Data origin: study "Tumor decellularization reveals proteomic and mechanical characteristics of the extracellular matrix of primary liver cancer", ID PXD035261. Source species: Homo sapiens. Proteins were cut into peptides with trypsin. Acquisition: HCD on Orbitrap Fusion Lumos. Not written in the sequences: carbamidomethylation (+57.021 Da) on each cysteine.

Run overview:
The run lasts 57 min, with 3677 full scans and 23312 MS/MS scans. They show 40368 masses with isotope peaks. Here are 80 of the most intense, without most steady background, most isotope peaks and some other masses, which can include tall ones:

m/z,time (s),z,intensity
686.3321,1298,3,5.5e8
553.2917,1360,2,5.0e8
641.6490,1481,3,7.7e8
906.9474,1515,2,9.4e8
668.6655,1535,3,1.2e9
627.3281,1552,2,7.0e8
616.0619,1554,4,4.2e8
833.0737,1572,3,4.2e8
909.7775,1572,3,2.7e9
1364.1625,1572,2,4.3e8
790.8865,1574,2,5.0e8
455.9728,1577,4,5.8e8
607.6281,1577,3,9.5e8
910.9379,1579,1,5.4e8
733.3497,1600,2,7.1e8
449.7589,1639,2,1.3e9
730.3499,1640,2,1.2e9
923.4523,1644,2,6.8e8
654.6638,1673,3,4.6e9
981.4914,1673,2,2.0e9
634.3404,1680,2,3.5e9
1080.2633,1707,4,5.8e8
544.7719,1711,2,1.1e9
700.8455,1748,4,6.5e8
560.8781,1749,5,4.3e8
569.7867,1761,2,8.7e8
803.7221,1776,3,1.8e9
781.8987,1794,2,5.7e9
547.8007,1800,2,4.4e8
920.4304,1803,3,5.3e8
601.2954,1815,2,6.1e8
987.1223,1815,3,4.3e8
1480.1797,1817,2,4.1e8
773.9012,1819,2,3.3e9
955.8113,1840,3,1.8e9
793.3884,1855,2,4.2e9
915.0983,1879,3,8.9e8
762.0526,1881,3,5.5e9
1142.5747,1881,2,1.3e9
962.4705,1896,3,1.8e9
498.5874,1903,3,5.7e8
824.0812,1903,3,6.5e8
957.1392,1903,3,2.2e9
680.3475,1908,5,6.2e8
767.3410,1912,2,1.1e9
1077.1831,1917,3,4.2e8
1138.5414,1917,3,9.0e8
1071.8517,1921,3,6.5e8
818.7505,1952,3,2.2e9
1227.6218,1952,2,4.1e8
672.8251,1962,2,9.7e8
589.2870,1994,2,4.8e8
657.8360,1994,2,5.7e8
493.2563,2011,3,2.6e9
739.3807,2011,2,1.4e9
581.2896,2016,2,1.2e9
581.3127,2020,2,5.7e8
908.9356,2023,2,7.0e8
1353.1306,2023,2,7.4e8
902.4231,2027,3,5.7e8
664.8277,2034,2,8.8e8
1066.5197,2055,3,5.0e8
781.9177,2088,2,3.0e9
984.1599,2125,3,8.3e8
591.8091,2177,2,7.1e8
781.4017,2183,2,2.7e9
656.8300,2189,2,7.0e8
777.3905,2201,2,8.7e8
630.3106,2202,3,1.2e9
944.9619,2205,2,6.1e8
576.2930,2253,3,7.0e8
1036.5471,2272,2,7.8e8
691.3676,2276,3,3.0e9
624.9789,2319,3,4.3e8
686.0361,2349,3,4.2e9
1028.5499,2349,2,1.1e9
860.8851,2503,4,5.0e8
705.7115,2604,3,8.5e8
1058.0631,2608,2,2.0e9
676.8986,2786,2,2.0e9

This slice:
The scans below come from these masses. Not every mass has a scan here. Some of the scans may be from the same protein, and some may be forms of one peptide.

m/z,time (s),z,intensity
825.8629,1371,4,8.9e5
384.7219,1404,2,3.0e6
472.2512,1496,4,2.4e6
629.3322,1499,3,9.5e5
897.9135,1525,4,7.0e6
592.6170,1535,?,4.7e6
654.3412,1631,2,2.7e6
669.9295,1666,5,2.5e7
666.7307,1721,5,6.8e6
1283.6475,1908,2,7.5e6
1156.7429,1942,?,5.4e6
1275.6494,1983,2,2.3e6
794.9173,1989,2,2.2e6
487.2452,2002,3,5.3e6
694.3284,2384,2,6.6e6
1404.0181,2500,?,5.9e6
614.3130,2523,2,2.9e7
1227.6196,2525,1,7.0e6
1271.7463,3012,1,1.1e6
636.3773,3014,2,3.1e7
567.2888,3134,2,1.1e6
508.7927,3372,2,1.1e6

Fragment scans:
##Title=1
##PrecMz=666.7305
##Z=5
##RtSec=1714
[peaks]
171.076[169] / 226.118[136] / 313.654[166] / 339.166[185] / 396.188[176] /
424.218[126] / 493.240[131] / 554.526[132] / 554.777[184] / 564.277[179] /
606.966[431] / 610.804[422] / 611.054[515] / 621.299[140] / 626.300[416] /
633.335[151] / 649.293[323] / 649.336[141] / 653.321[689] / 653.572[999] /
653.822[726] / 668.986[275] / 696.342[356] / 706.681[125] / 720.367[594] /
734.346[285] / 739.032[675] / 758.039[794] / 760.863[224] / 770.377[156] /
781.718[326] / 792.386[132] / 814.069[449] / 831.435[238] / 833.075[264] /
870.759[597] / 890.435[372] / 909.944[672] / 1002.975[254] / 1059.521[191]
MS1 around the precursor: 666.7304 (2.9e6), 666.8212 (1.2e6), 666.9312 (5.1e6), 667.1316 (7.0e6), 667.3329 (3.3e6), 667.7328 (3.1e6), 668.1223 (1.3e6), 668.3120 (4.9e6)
Interpreted peaks:
* 626.30 = y6
* 313.65 = y6++
* 696.34 = y14++
* 760.86 = y15++
* 909.94 = y18++
* 606.97 = y18+++
* 1002.98 = y20++
* 668.99 = y20+++
* 1059.52 = y21++
* 706.68 = y21+++
* 739.03 = y22+++
* 758.04 = y23+++
* 781.72 = y24+++
* 814.07 = y25+++
* 833.08 = y26+++
* 870.76 = y27+++
* 424.22 = b5
* 720.37 = b9
* 890.44 = b11
* 171.08 = internal-P[Oxidation]G
* 226.12 = internal-GPA
* 339.17 = internal-P[Oxidation]GPA
* 396.19 = internal-P[Oxidation]GPAG
* 493.24 = internal-PP[Oxidation]GPAG
Likeliest peptide: VGPP[Oxidation]GPAGAP[Oxidation]GPAGPLGEP[Oxidation]GKEGPP[Oxidation]GLRGDP[Oxidation]GSHGR (confidence 0.30)
Protein: Collagen alpha-2(V) chain (COL5A2, P05997), if the peptide is right

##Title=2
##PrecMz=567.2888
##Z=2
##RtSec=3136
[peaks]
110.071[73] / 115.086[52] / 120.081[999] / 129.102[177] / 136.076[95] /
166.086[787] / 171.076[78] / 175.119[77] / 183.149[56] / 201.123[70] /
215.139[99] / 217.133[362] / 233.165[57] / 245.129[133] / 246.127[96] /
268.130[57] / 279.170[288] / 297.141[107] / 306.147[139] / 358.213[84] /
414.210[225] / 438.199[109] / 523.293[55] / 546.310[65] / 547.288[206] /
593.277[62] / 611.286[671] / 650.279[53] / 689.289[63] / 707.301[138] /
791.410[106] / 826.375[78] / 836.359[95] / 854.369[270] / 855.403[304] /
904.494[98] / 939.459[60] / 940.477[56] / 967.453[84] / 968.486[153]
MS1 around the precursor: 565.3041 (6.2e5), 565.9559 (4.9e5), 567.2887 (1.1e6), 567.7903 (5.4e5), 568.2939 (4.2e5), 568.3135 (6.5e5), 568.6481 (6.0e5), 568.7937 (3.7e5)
Interpreted peaks:
* 166.09 = y1
* 279.17 = y2
* 523.29 = y4
* 611.29 = b5
* 306.15 = b5++
* 855.40 = b7
* 968.49 = b8
* 547.29 = b5-CH4SO
* 593.28 = b5-H2O
* 297.14 = b5-H2O++
* 791.41 = b7-CH4SO
* 904.49 = b8-CH4SO
* 217.13 = internal-PF-CO
* 245.13 = internal-PF
* 358.21 = internal-PFL
* 120.08 = imm(F)
Likeliest peptide: KFSTM[Oxidation]PFLF (confidence 0.50)
Protein: Collagen alpha-1(IV) chain (COL4A1, P02462), if the peptide is right

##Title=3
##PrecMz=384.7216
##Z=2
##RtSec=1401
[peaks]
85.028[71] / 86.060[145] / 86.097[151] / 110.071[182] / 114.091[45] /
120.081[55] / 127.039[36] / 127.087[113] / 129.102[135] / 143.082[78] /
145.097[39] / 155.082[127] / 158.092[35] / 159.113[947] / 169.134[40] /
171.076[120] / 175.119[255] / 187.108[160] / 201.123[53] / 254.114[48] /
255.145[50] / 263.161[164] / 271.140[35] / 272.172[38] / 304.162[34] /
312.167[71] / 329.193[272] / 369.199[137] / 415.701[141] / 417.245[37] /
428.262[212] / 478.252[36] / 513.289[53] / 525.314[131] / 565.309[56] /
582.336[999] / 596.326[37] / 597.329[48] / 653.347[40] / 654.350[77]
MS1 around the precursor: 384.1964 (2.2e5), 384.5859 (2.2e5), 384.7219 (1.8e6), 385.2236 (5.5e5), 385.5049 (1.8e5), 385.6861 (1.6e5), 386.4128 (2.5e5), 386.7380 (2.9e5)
Interpreted peaks:
* 175.12 = y1
* 272.17 = y2
* 329.19 = y3
* 428.26 = y4
* 525.31 = y5
* 263.16 = y5++
* 582.34 = y6
* 187.11 = b2
* 158.09 = y1-NH3
* 255.15 = y2-NH3
* 312.17 = y3-NH3
* 565.31 = y6-NH3
* 159.11 = a2
* 127.09 = internal-GP-CO
* 155.08 = internal-GP
Likeliest peptide: SVGPVGPR (confidence 0.99)
Protein: Collagen alpha-2(V) chain (COL5A2, P05997) (or a close relative)

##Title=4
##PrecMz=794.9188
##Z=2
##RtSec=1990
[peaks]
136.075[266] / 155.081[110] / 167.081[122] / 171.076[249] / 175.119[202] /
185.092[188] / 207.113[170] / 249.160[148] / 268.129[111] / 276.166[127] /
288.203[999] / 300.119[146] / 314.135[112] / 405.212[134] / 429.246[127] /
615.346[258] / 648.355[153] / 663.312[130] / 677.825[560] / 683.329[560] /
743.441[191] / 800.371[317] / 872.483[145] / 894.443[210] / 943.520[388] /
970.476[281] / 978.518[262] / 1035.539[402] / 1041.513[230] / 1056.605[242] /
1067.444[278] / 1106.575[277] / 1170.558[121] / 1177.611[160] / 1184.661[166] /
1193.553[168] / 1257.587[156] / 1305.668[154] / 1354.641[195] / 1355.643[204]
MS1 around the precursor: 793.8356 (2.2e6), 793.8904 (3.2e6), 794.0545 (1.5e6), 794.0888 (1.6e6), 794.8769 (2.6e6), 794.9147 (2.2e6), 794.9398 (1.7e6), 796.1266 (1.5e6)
Interpreted peaks:
* 175.12 = y1
* 683.33 = y6
* 978.52 = y9
* 1035.54 = y10
* 1106.58 = y11
* 1177.61 = y12
* 1305.67 = y14
* 185.09 = b2
* 167.08 = b2-H2O
Likeliest peptide: PSVGAAAGPVVPPCPGR (confidence 0.99)
Protein: Alpha-2-HS-glycoprotein (AHSG, P02765)

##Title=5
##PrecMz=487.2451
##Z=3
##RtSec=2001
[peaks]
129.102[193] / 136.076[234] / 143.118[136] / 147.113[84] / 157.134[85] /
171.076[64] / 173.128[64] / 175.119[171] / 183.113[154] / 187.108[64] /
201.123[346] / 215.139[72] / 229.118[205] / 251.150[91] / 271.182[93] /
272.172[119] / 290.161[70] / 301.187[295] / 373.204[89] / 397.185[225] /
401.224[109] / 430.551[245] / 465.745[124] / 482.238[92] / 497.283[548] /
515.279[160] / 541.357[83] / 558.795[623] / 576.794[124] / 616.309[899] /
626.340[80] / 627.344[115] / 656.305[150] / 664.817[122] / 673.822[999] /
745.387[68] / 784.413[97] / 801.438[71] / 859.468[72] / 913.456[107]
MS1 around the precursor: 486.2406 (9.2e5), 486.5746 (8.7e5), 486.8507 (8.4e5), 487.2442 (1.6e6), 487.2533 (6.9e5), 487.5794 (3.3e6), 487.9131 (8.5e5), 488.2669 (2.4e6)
Interpreted peaks:
* 175.12 = y1
* 272.17 = y2
* 541.36 = y4
* 271.18 = y4++
* 801.44 = y6
* 401.22 = y6++
* 465.75 = y7++
* 515.28 = y8++
* 558.80 = y9++
* 616.31 = y10++
* 673.82 = y11++
* 229.12 = b2
* 784.41 = y6-NH3
* 913.46 = y7-NH3
* 664.82 = y11-H2O++
* 201.12 = a2
* 187.11 = internal-SV
Likeliest peptide: LDDSVEMEIRPR (confidence 0.99)
Protein: Dolichyl-diphosphooligosaccharide--protein glycosyltransferase subunit 1 (RPN1, P04843)

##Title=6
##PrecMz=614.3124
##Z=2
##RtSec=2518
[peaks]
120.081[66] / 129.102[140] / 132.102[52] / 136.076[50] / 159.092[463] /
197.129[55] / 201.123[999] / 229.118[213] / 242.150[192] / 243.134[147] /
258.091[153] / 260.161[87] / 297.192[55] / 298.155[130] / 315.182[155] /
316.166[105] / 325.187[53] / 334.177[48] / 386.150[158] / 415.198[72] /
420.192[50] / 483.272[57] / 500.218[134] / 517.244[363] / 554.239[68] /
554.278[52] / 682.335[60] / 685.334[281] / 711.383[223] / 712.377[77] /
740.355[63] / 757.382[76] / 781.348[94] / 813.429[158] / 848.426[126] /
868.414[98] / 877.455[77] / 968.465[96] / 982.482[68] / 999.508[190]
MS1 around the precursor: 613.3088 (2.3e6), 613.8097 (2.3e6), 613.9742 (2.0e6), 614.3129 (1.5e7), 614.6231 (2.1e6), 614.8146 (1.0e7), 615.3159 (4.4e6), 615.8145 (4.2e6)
Interpreted peaks:
* 132.10 = y1
* 260.16 = y2
* 420.19 = y3
* 517.24 = y4
* 685.33 = y6
* 813.43 = y7
* 999.51 = y8
* 229.12 = b2
* 415.20 = b3
* 711.38 = b6
* 968.47 = b8
* 242.15 = y2-H2O
* 243.13 = y2-NH3
* 500.22 = y4-NH3
* 982.48 = y8-NH3
* 201.12 = a2
* 258.09 = internal-PC
* 297.19 = internal-KPA
* 315.18 = internal-WK
* 386.15 = internal-PCQ
* 483.27 = internal-WKPA
* 554.24 = internal-PAPCQ
* 159.09 = imm(W)
Likeliest peptide: DIWKPAPCQI (confidence 0.99)
Protein: Collagen alpha-2(V) chain (COL5A2, P05997)

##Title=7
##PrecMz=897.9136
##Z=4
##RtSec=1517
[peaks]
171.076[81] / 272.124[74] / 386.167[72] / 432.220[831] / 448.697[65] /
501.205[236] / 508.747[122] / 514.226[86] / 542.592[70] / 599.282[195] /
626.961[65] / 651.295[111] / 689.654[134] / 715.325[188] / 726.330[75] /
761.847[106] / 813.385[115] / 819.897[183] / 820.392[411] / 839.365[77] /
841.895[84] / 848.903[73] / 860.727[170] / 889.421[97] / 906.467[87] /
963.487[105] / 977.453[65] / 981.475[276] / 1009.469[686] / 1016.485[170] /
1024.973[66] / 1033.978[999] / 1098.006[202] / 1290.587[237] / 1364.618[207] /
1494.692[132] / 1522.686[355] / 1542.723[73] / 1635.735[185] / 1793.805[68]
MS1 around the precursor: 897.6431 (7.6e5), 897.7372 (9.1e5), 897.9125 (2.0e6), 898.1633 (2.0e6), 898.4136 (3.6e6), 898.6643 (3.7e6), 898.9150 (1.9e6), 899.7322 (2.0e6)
Interpreted peaks:
* 432.22 = y4
* 1016.49 = y10
* 508.75 = y10++
* 651.30 = y13++
* 715.33 = y15++
* 813.39 = y17++
* 542.59 = y17+++
* 841.90 = y18++
* 599.28 = y19+++
* 977.45 = y21++
* 1033.98 = y22++
* 689.65 = y22+++
* 1098.01 = y24++
* 1290.59 = y28++
* 860.73 = y28+++
* 501.21 = b5
* 839.37 = b9
* 448.70 = b10++
* 1009.47 = b11
* 726.33 = b16++
* 1522.69 = b17
* 761.85 = b17++
* 1635.74 = b18
* 1793.81 = b20
* 889.42 = y19-H2O++
* 1024.97 = y22-H2O++
* 981.48 = a11
* 1494.69 = a17
* 171.08 = internal-P[Oxidation]G
* 272.12 = internal-P[Oxidation]GT
* 386.17 = internal-P[Oxidation]GSQ
* 514.23 = internal-P[Oxidation]GSQGA
Likeliest peptide: GDRGDP[Oxidation]GPAGLP[Oxidation]GSQGAP[Oxidation]GTP[Oxidation]GPVGAP[Oxidation]GDAGQRGDP[Oxidation]GSR (confidence 0.35)
Protein: Collagen alpha-2(V) chain (COL5A2, P05997), if the peptide is right

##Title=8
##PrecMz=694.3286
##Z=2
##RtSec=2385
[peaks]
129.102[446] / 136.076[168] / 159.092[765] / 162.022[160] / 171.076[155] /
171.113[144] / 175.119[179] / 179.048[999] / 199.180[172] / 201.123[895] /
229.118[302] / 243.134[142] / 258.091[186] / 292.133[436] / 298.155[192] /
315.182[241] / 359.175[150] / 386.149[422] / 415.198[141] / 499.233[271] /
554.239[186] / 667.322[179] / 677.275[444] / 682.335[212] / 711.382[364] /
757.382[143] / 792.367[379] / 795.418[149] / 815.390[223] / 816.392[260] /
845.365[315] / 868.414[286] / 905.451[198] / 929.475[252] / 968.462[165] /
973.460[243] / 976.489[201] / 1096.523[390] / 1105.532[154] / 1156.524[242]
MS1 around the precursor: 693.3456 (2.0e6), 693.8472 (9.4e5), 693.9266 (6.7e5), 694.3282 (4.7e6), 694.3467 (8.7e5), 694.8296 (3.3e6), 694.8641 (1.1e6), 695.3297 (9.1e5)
Compared with scan 6, the neutral mass is about 160.03 Da heavier. The peaks in common include that scan's b2, b3, b6 and b8. Moved by the same mass: that scan's y1 to 292.13 (y2 here), y4 to 677.28 (y5 here), y6 to 845.37 (y7 here), y7 to 973.46 (y8 here).
Interpreted peaks:
* 179.05 = y1
* 292.13 = y2
* 677.28 = y5
* 845.37 = y7
* 973.46 = y8
* 229.12 = b2
* 415.20 = b3
* 711.38 = b6
* 968.46 = b8
* 1096.52 = b9
* 201.12 = a2
* 258.09 = internal-PC
* 315.18 = internal-WK
* 386.15 = internal-PCQ
* 499.23 = internal-PCQI
* 554.24 = internal-PAPCQ
* 667.32 = internal-PAPCQI
* 159.09 = imm(W)
Likeliest peptide: DIWKPAPCQIC (confidence 0.99)
Protein: Collagen alpha-2(V) chain (COL5A2, P05997)

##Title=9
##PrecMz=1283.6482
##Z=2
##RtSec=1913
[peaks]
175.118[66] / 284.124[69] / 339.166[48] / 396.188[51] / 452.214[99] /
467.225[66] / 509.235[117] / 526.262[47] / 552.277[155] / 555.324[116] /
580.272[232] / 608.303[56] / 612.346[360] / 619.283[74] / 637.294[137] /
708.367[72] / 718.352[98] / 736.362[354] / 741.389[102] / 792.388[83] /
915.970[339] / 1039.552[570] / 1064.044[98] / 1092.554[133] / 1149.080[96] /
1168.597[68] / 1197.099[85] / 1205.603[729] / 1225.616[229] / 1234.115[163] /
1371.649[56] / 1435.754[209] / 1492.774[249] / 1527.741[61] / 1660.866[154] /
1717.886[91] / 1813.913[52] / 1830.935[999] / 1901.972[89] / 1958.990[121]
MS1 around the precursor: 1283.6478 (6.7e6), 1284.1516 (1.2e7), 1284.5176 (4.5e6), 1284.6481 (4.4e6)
Interpreted peaks:
* 175.12 = y1
* 555.32 = y5
* 612.35 = y6
* 741.39 = y7
* 1039.55 = y10
* 1168.60 = y11
* 1225.62 = y12
* 1435.75 = y14
* 1492.77 = y15
* 1660.87 = y17
* 1717.89 = y18
* 1830.94 = y19
* 915.97 = y19++
* 1901.97 = y20
* 1958.99 = y21
* 1064.04 = y23++
* 1092.55 = y24++
* 1149.08 = y25++
* 1205.60 = y26++
* 1234.12 = y27++
* 608.30 = b7
* 736.36 = b9
* 1527.74 = b18
* 1813.91 = y19-NH3
* 1197.10 = y26-NH3++
* 718.35 = b9-H2O
* 708.37 = a9
* 284.12 = internal-GP[Oxidation]P[Oxidation]
* 339.17 = internal-P[Oxidation]GPA
* 396.19 = internal-P[Oxidation]GPAG
* 452.21 = internal-P[Oxidation]P[Oxidation]GPA
* 467.23 = internal-P[Oxidation]GPAGA
* 509.24 = internal-P[Oxidation]P[Oxidation]GPAG
Likeliest peptide: VGP[Oxidation]P[Oxidation]GPAGAP[Oxidation]GPAGPLGEP[Oxidation]GKEGPP[Oxidation]GLR (confidence 0.70)
Protein: Collagen alpha-2(V) chain (COL5A2, P05997), if the peptide is right

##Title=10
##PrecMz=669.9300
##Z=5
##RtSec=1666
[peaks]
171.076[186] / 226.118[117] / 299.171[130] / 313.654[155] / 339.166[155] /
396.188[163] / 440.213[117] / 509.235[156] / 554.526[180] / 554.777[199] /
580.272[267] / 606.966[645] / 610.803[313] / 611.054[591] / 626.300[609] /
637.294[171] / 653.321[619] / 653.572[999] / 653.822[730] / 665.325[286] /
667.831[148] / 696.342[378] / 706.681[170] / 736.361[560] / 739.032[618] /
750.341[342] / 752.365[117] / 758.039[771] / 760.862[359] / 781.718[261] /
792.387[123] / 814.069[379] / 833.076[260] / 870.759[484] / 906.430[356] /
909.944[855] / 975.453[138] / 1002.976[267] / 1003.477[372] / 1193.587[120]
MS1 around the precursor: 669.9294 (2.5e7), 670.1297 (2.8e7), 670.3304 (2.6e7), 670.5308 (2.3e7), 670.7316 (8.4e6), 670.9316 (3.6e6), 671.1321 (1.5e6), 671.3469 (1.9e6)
Interpreted peaks:
* 626.30 = y6
* 313.65 = y6++
* 667.83 = y13++
* 696.34 = y14++
* 760.86 = y15++
* 909.94 = y18++
* 606.97 = y18+++
* 1002.98 = y20++
* 706.68 = y21+++
* 739.03 = y22+++
* 758.04 = y23+++
* 781.72 = y24+++
* 814.07 = y25+++
* 833.08 = y26+++
* 870.76 = y27+++
* 440.21 = b5
* 665.33 = b8
* 736.36 = b9
* 906.43 = b11
* 1003.48 = b12
* 171.08 = internal-GP[Oxidation]
* 226.12 = internal-GPA
* 299.17 = internal-P[Oxidation]GK
* 339.17 = internal-P[Oxidation]GPA
* 396.19 = internal-P[Oxidation]GPAG
* 509.24 = internal-P[Oxidation]P[Oxidation]GPAG
Likeliest peptide: VGP[Oxidation]P[Oxidation]GPAGAP[Oxidation]GPAGPLGEP[Oxidation]GKEGPP[Oxidation]GLRGDP[Oxidation]GSHGR (confidence 0.25) / VGPP[Oxidation]GP[Oxidation]AGAP[Oxidation]GPAGPLGEP[Oxidation]GKEGPP[Oxidation]GLRGDP[Oxidation]GSHGR (confidence 0.05)
Protein: Collagen alpha-2(V) chain (COL5A2, P05997), if the peptide is right

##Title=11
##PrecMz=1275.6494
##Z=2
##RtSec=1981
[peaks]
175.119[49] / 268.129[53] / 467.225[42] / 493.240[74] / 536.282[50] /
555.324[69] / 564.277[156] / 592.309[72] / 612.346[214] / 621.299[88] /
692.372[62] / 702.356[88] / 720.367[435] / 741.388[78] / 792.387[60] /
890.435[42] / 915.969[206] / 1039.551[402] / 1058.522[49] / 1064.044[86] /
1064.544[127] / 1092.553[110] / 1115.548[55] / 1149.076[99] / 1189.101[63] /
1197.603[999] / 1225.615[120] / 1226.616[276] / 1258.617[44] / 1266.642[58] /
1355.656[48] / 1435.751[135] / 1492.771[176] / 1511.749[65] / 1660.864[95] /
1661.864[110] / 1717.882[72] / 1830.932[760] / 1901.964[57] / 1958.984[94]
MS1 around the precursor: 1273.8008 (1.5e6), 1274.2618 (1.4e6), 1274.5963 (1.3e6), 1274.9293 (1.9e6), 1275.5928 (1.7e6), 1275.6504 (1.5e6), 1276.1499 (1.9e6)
Interpreted peaks:
* 175.12 = y1
* 555.32 = y5
* 612.35 = y6
* 741.39 = y7
* 1039.55 = y10
* 1225.62 = y12
* 1435.75 = y14
* 1492.77 = y15
* 1660.86 = y17
* 1717.88 = y18
* 1830.93 = y19
* 915.97 = y19++
* 1901.96 = y20
* 1958.98 = y21
* 1064.04 = y23++
* 1092.55 = y24++
* 1149.08 = y25++
* 1197.60 = y26++
* 592.31 = b7
* 720.37 = b9
* 890.44 = b11
* 1058.52 = b13
* 1115.55 = b14
* 1511.75 = b18
* 1189.10 = y26-NH3++
* 702.36 = b9-H2O
* 692.37 = a9
* 1266.64 = precursor-H2O++
* 268.13 = internal-GPP[Oxidation]
* 467.23 = internal-P[Oxidation]GPAGA
* 493.24 = internal-PP[Oxidation]GPAG
* 1064.54 = y23++ isotope
* 1661.86 = y17 isotope
Likeliest peptide: VGPP[Oxidation]GPAGAP[Oxidation]GPAGPLGEP[Oxidation]GKEGPP[Oxidation]GLR (confidence 0.70)
Protein: Collagen alpha-2(V) chain (COL5A2, P05997), if the peptide is right

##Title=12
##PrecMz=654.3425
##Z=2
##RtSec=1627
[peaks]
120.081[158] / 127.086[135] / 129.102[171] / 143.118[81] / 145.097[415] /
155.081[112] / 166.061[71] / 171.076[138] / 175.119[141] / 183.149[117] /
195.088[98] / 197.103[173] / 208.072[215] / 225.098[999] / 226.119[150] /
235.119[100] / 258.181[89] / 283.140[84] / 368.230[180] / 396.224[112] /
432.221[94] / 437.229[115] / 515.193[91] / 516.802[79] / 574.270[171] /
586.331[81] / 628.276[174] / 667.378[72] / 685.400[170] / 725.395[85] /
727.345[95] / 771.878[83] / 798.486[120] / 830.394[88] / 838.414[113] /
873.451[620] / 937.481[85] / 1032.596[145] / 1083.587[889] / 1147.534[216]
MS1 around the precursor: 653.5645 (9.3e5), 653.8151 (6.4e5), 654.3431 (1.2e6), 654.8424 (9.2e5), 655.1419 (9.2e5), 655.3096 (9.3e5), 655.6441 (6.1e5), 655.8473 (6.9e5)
Interpreted peaks:
* 873.45 = y7
* 437.23 = y7++
* 1083.59 = y9
* 225.10 = b2
* 129.10 = y1-H2O
* 197.10 = a2
* 515.19 = internal-PQCE
* 628.28 = internal-PQCEI
* 727.35 = internal-PQCEIV
Likeliest peptide: SHPLPQCEIVK (confidence 0.40)
Protein: C4b-binding protein alpha chain (C4BPA, P04003), if the peptide is right

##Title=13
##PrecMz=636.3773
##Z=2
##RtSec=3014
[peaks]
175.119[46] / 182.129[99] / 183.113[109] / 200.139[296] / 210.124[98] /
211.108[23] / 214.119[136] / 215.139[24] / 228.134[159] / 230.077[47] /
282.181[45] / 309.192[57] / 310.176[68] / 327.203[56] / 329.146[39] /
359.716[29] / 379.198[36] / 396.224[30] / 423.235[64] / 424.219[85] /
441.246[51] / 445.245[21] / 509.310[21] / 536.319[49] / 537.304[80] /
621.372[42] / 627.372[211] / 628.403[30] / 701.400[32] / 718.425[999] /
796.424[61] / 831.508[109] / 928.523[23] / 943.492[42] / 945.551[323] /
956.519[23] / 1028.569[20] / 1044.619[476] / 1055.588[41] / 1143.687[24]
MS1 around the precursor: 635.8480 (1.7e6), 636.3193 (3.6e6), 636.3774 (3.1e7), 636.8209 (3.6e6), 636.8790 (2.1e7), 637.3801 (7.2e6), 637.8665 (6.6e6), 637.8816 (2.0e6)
Interpreted peaks:
* 175.12 = y1
* 621.37 = y5
* 718.43 = y6
* 359.72 = y6++
* 831.51 = y7
* 945.55 = y8
* 1044.62 = y9
* 1143.69 = y10
* 228.13 = b2
* 327.20 = b3
* 441.25 = b4
* 701.40 = y6-NH3
* 928.52 = y8-NH3
* 210.12 = b2-H2O
* 211.11 = b2-NH3
* 309.19 = b3-H2O
* 310.18 = b3-NH3
* 423.24 = b4-H2O
* 424.22 = b4-NH3
* 536.32 = b5-H2O
* 537.30 = b5-NH3
* 200.14 = a2
* 627.37 = precursor-H2O++
* 214.12 = internal-VN
* 445.25 = internal-IPSF
Likeliest peptide: QVVNIPSFIVR (confidence 0.99)
Protein: Small ribosomal subunit protein uS4 (RPS9, P46781)

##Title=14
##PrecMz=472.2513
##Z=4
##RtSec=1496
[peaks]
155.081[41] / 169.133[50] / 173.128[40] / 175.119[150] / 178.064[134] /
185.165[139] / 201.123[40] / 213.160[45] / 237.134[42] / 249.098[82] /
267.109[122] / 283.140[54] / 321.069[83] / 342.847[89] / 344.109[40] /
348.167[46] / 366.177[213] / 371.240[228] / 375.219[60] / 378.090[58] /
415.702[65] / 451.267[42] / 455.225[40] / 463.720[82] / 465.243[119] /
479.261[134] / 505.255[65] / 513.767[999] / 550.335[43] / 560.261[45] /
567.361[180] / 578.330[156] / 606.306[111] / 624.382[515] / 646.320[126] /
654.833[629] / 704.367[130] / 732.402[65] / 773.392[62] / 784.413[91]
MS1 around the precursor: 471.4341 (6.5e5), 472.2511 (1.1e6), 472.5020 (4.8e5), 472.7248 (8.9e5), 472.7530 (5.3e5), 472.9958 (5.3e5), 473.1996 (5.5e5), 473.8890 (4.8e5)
Interpreted peaks:
* 175.12 = y1
* 560.26 = y4
* 415.70 = y6++
* 465.24 = y7++
* 513.77 = y8++
* 342.85 = y8+++
* 606.31 = y10++
* 654.83 = y11++
* 704.37 = y12++
* 213.16 = b2
* 479.26 = b4
* 578.33 = b5
* 732.40 = b7
* 505.26 = y8-NH3++
* 646.32 = y11-NH3++
* 185.17 = a2
* 451.27 = a4
* 550.34 = a5
* 155.08 = internal-PG
* 237.13 = internal-HV
* 249.10 = internal-EH-H2O
* 267.11 = internal-EH
* 283.14 = internal-PGQ
* 348.17 = internal-VEH-H2O
* 366.18 = internal-VEH
Likeliest peptide: LVEHVPGQPVRNPQCR (confidence 0.99)
Protein: Laminin subunit alpha-2 (LAMA2, P24043)

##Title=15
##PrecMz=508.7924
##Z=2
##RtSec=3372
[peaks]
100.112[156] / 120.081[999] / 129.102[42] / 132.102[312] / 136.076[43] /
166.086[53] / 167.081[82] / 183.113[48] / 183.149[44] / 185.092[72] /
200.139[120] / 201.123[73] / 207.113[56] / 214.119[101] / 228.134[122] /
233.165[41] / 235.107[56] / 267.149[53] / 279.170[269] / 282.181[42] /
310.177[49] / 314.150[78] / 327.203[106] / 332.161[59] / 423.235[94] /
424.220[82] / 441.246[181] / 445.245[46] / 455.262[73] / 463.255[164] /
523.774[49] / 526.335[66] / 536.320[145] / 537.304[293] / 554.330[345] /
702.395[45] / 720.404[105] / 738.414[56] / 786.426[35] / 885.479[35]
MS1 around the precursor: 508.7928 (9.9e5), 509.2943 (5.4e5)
Relative to scan 13, this peptide measures about 255.17 Da lighter. Recurring here: that scan's b2, b3 and b4. Shifted by that mass: scan 13's y6 to 463.26 (y4 here).
Interpreted peaks:
* 132.10 = y1
* 279.17 = y2
* 463.26 = y4
* 228.13 = b2
* 327.20 = b3
* 441.25 = b4
* 554.33 = b5
* 738.41 = b7
* 885.48 = b8
* 445.25 = y4-H2O
* 310.18 = b3-NH3
* 423.24 = b4-H2O
* 424.22 = b4-NH3
* 536.32 = b5-H2O
* 537.30 = b5-NH3
* 720.40 = b7-H2O
* 200.14 = a2
* 526.34 = a5
* 167.08 = internal-PS-H2O
* 185.09 = internal-PS
* 207.11 = internal-SF-CO
* 214.12 = internal-VN
* 235.11 = internal-SF
* 314.15 = internal-PSF-H2O
* 332.16 = internal-PSF
* 120.08 = imm(F)
Likeliest peptide: QVVNIPSFI (confidence 0.99)
Protein: Small ribosomal subunit protein uS4 (RPS9, P46781)

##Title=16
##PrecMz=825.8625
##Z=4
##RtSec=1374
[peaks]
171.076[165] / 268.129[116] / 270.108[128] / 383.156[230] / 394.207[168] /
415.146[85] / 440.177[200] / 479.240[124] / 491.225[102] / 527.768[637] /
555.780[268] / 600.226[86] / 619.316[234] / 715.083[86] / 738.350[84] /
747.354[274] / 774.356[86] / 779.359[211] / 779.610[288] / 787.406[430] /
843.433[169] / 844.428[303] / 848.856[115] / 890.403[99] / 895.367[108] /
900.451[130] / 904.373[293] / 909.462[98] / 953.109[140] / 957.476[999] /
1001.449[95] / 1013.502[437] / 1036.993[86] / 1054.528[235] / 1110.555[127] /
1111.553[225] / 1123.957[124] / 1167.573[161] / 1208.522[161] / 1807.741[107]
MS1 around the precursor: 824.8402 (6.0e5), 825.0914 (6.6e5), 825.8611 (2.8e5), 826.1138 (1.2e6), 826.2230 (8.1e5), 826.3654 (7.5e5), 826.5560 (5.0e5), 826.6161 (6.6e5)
Interpreted peaks:
* 619.32 = y6
* 787.41 = y8
* 394.21 = y8++
* 844.43 = y9
* 957.48 = y10
* 479.24 = y10++
* 1054.53 = y11
* 527.77 = y11++
* 1111.55 = y12
* 747.35 = y16++
* 171.08 = b2
* 1208.52 = b14
* 1807.74 = b20
* 904.37 = b20++
* 1123.96 = b25++
* 738.35 = y16-H2O++
* 491.23 = b6-H2O
* 895.37 = b20-H2O++
* 268.13 = internal-GPP[Oxidation]
* 270.11 = internal-GPD
* 383.16 = internal-P[Oxidation]GPD
* 415.15 = internal-DP[Oxidation]GE
* 440.18 = internal-P[Oxidation]GPDG
* 600.23 = internal-P[Oxidation]GEDGQ
Likeliest peptide: GP[Oxidation]AGPP[Oxidation]GGP[Oxidation]GDKGDP[Oxidation]GEDGQP[Oxidation]GPDGPP[Oxidation]GPAGTTGQR (confidence 0.30)
Protein: Collagen alpha-2(V) chain (COL5A2, P05997), if the peptide is right

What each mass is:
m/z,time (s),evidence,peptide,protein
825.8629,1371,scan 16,GP[Oxidation]AGPP[Oxidation]GGP[Oxidation]GDKGDP[Oxidation]GEDGQP[Oxidation]GPDGPP[Oxidation]GPAGTTGQR (only a guess),"COL5A2, if the peptide is right"
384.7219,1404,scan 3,SVGPVGPR,COL5A2 (or a close relative)
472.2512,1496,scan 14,LVEHVPGQPVRNPQCR,LAMA2
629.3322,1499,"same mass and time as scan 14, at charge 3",LVEHVPGQPVRNPQCR,LAMA2
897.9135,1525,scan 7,GDRGDP[Oxidation]GPAGLP[Oxidation]GSQGAP[Oxidation]GTP[Oxidation]GPVGAP[Oxidation]GDAGQRGDP[Oxidation]GSR (only a guess),"COL5A2, if the peptide is right"
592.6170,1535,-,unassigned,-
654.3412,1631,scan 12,SHPLPQCEIVK (only a guess),"C4BPA, if the peptide is right"
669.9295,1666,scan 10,VGP[Oxidation]P[Oxidation]GPAGAP[Oxidation]GPAGPLGEP[Oxidation]GKEGPP[Oxidation]GLRGDP[Oxidation]GSHGR (only a guess),"COL5A2, if the peptide is right"
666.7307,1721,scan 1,VGPP[Oxidation]GPAGAP[Oxidation]GPAGPLGEP[Oxidation]GKEGPP[Oxidation]GLRGDP[Oxidation]GSHGR (only a guess),"COL5A2, if the peptide is right"
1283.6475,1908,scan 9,VGP[Oxidation]P[Oxidation]GPAGAP[Oxidation]GPAGPLGEP[Oxidation]GKEGPP[Oxidation]GLR (uncertain),"COL5A2, if the peptide is right"
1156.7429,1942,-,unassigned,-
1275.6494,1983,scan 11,VGPP[Oxidation]GPAGAP[Oxidation]GPAGPLGEP[Oxidation]GKEGPP[Oxidation]GLR (uncertain),"COL5A2, if the peptide is right"
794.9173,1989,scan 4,PSVGAAAGPVVPPCPGR,AHSG
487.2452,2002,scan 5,LDDSVEMEIRPR,RPN1
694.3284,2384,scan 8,DIWKPAPCQIC,COL5A2
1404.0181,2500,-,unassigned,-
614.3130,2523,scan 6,DIWKPAPCQI,COL5A2
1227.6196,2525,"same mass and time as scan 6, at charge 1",DIWKPAPCQI,COL5A2
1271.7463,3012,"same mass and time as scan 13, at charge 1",QVVNIPSFIVR,RPS9
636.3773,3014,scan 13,QVVNIPSFIVR,RPS9
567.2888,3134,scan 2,KFSTM[Oxidation]PFLF (only a guess),"COL4A1, if the peptide is right"
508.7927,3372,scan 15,QVVNIPSFI,RPS9

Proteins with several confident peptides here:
- Scans 3, 6 and 8: 3 peptides of Collagen alpha-2(V) chain (COL5A2, P05997). These scans cover residues 52-62 and 214-221 of its 1499 residues. 1 of the peptides could also come from a close relative. Scans 1, 7, 9, 10, 11 and 16 may belong here too.
- Scans 13 and 15: 2 peptides of Small ribosomal subunit protein uS4 (RPS9, P46781). These scans cover residues 140-150 of its 194 residues.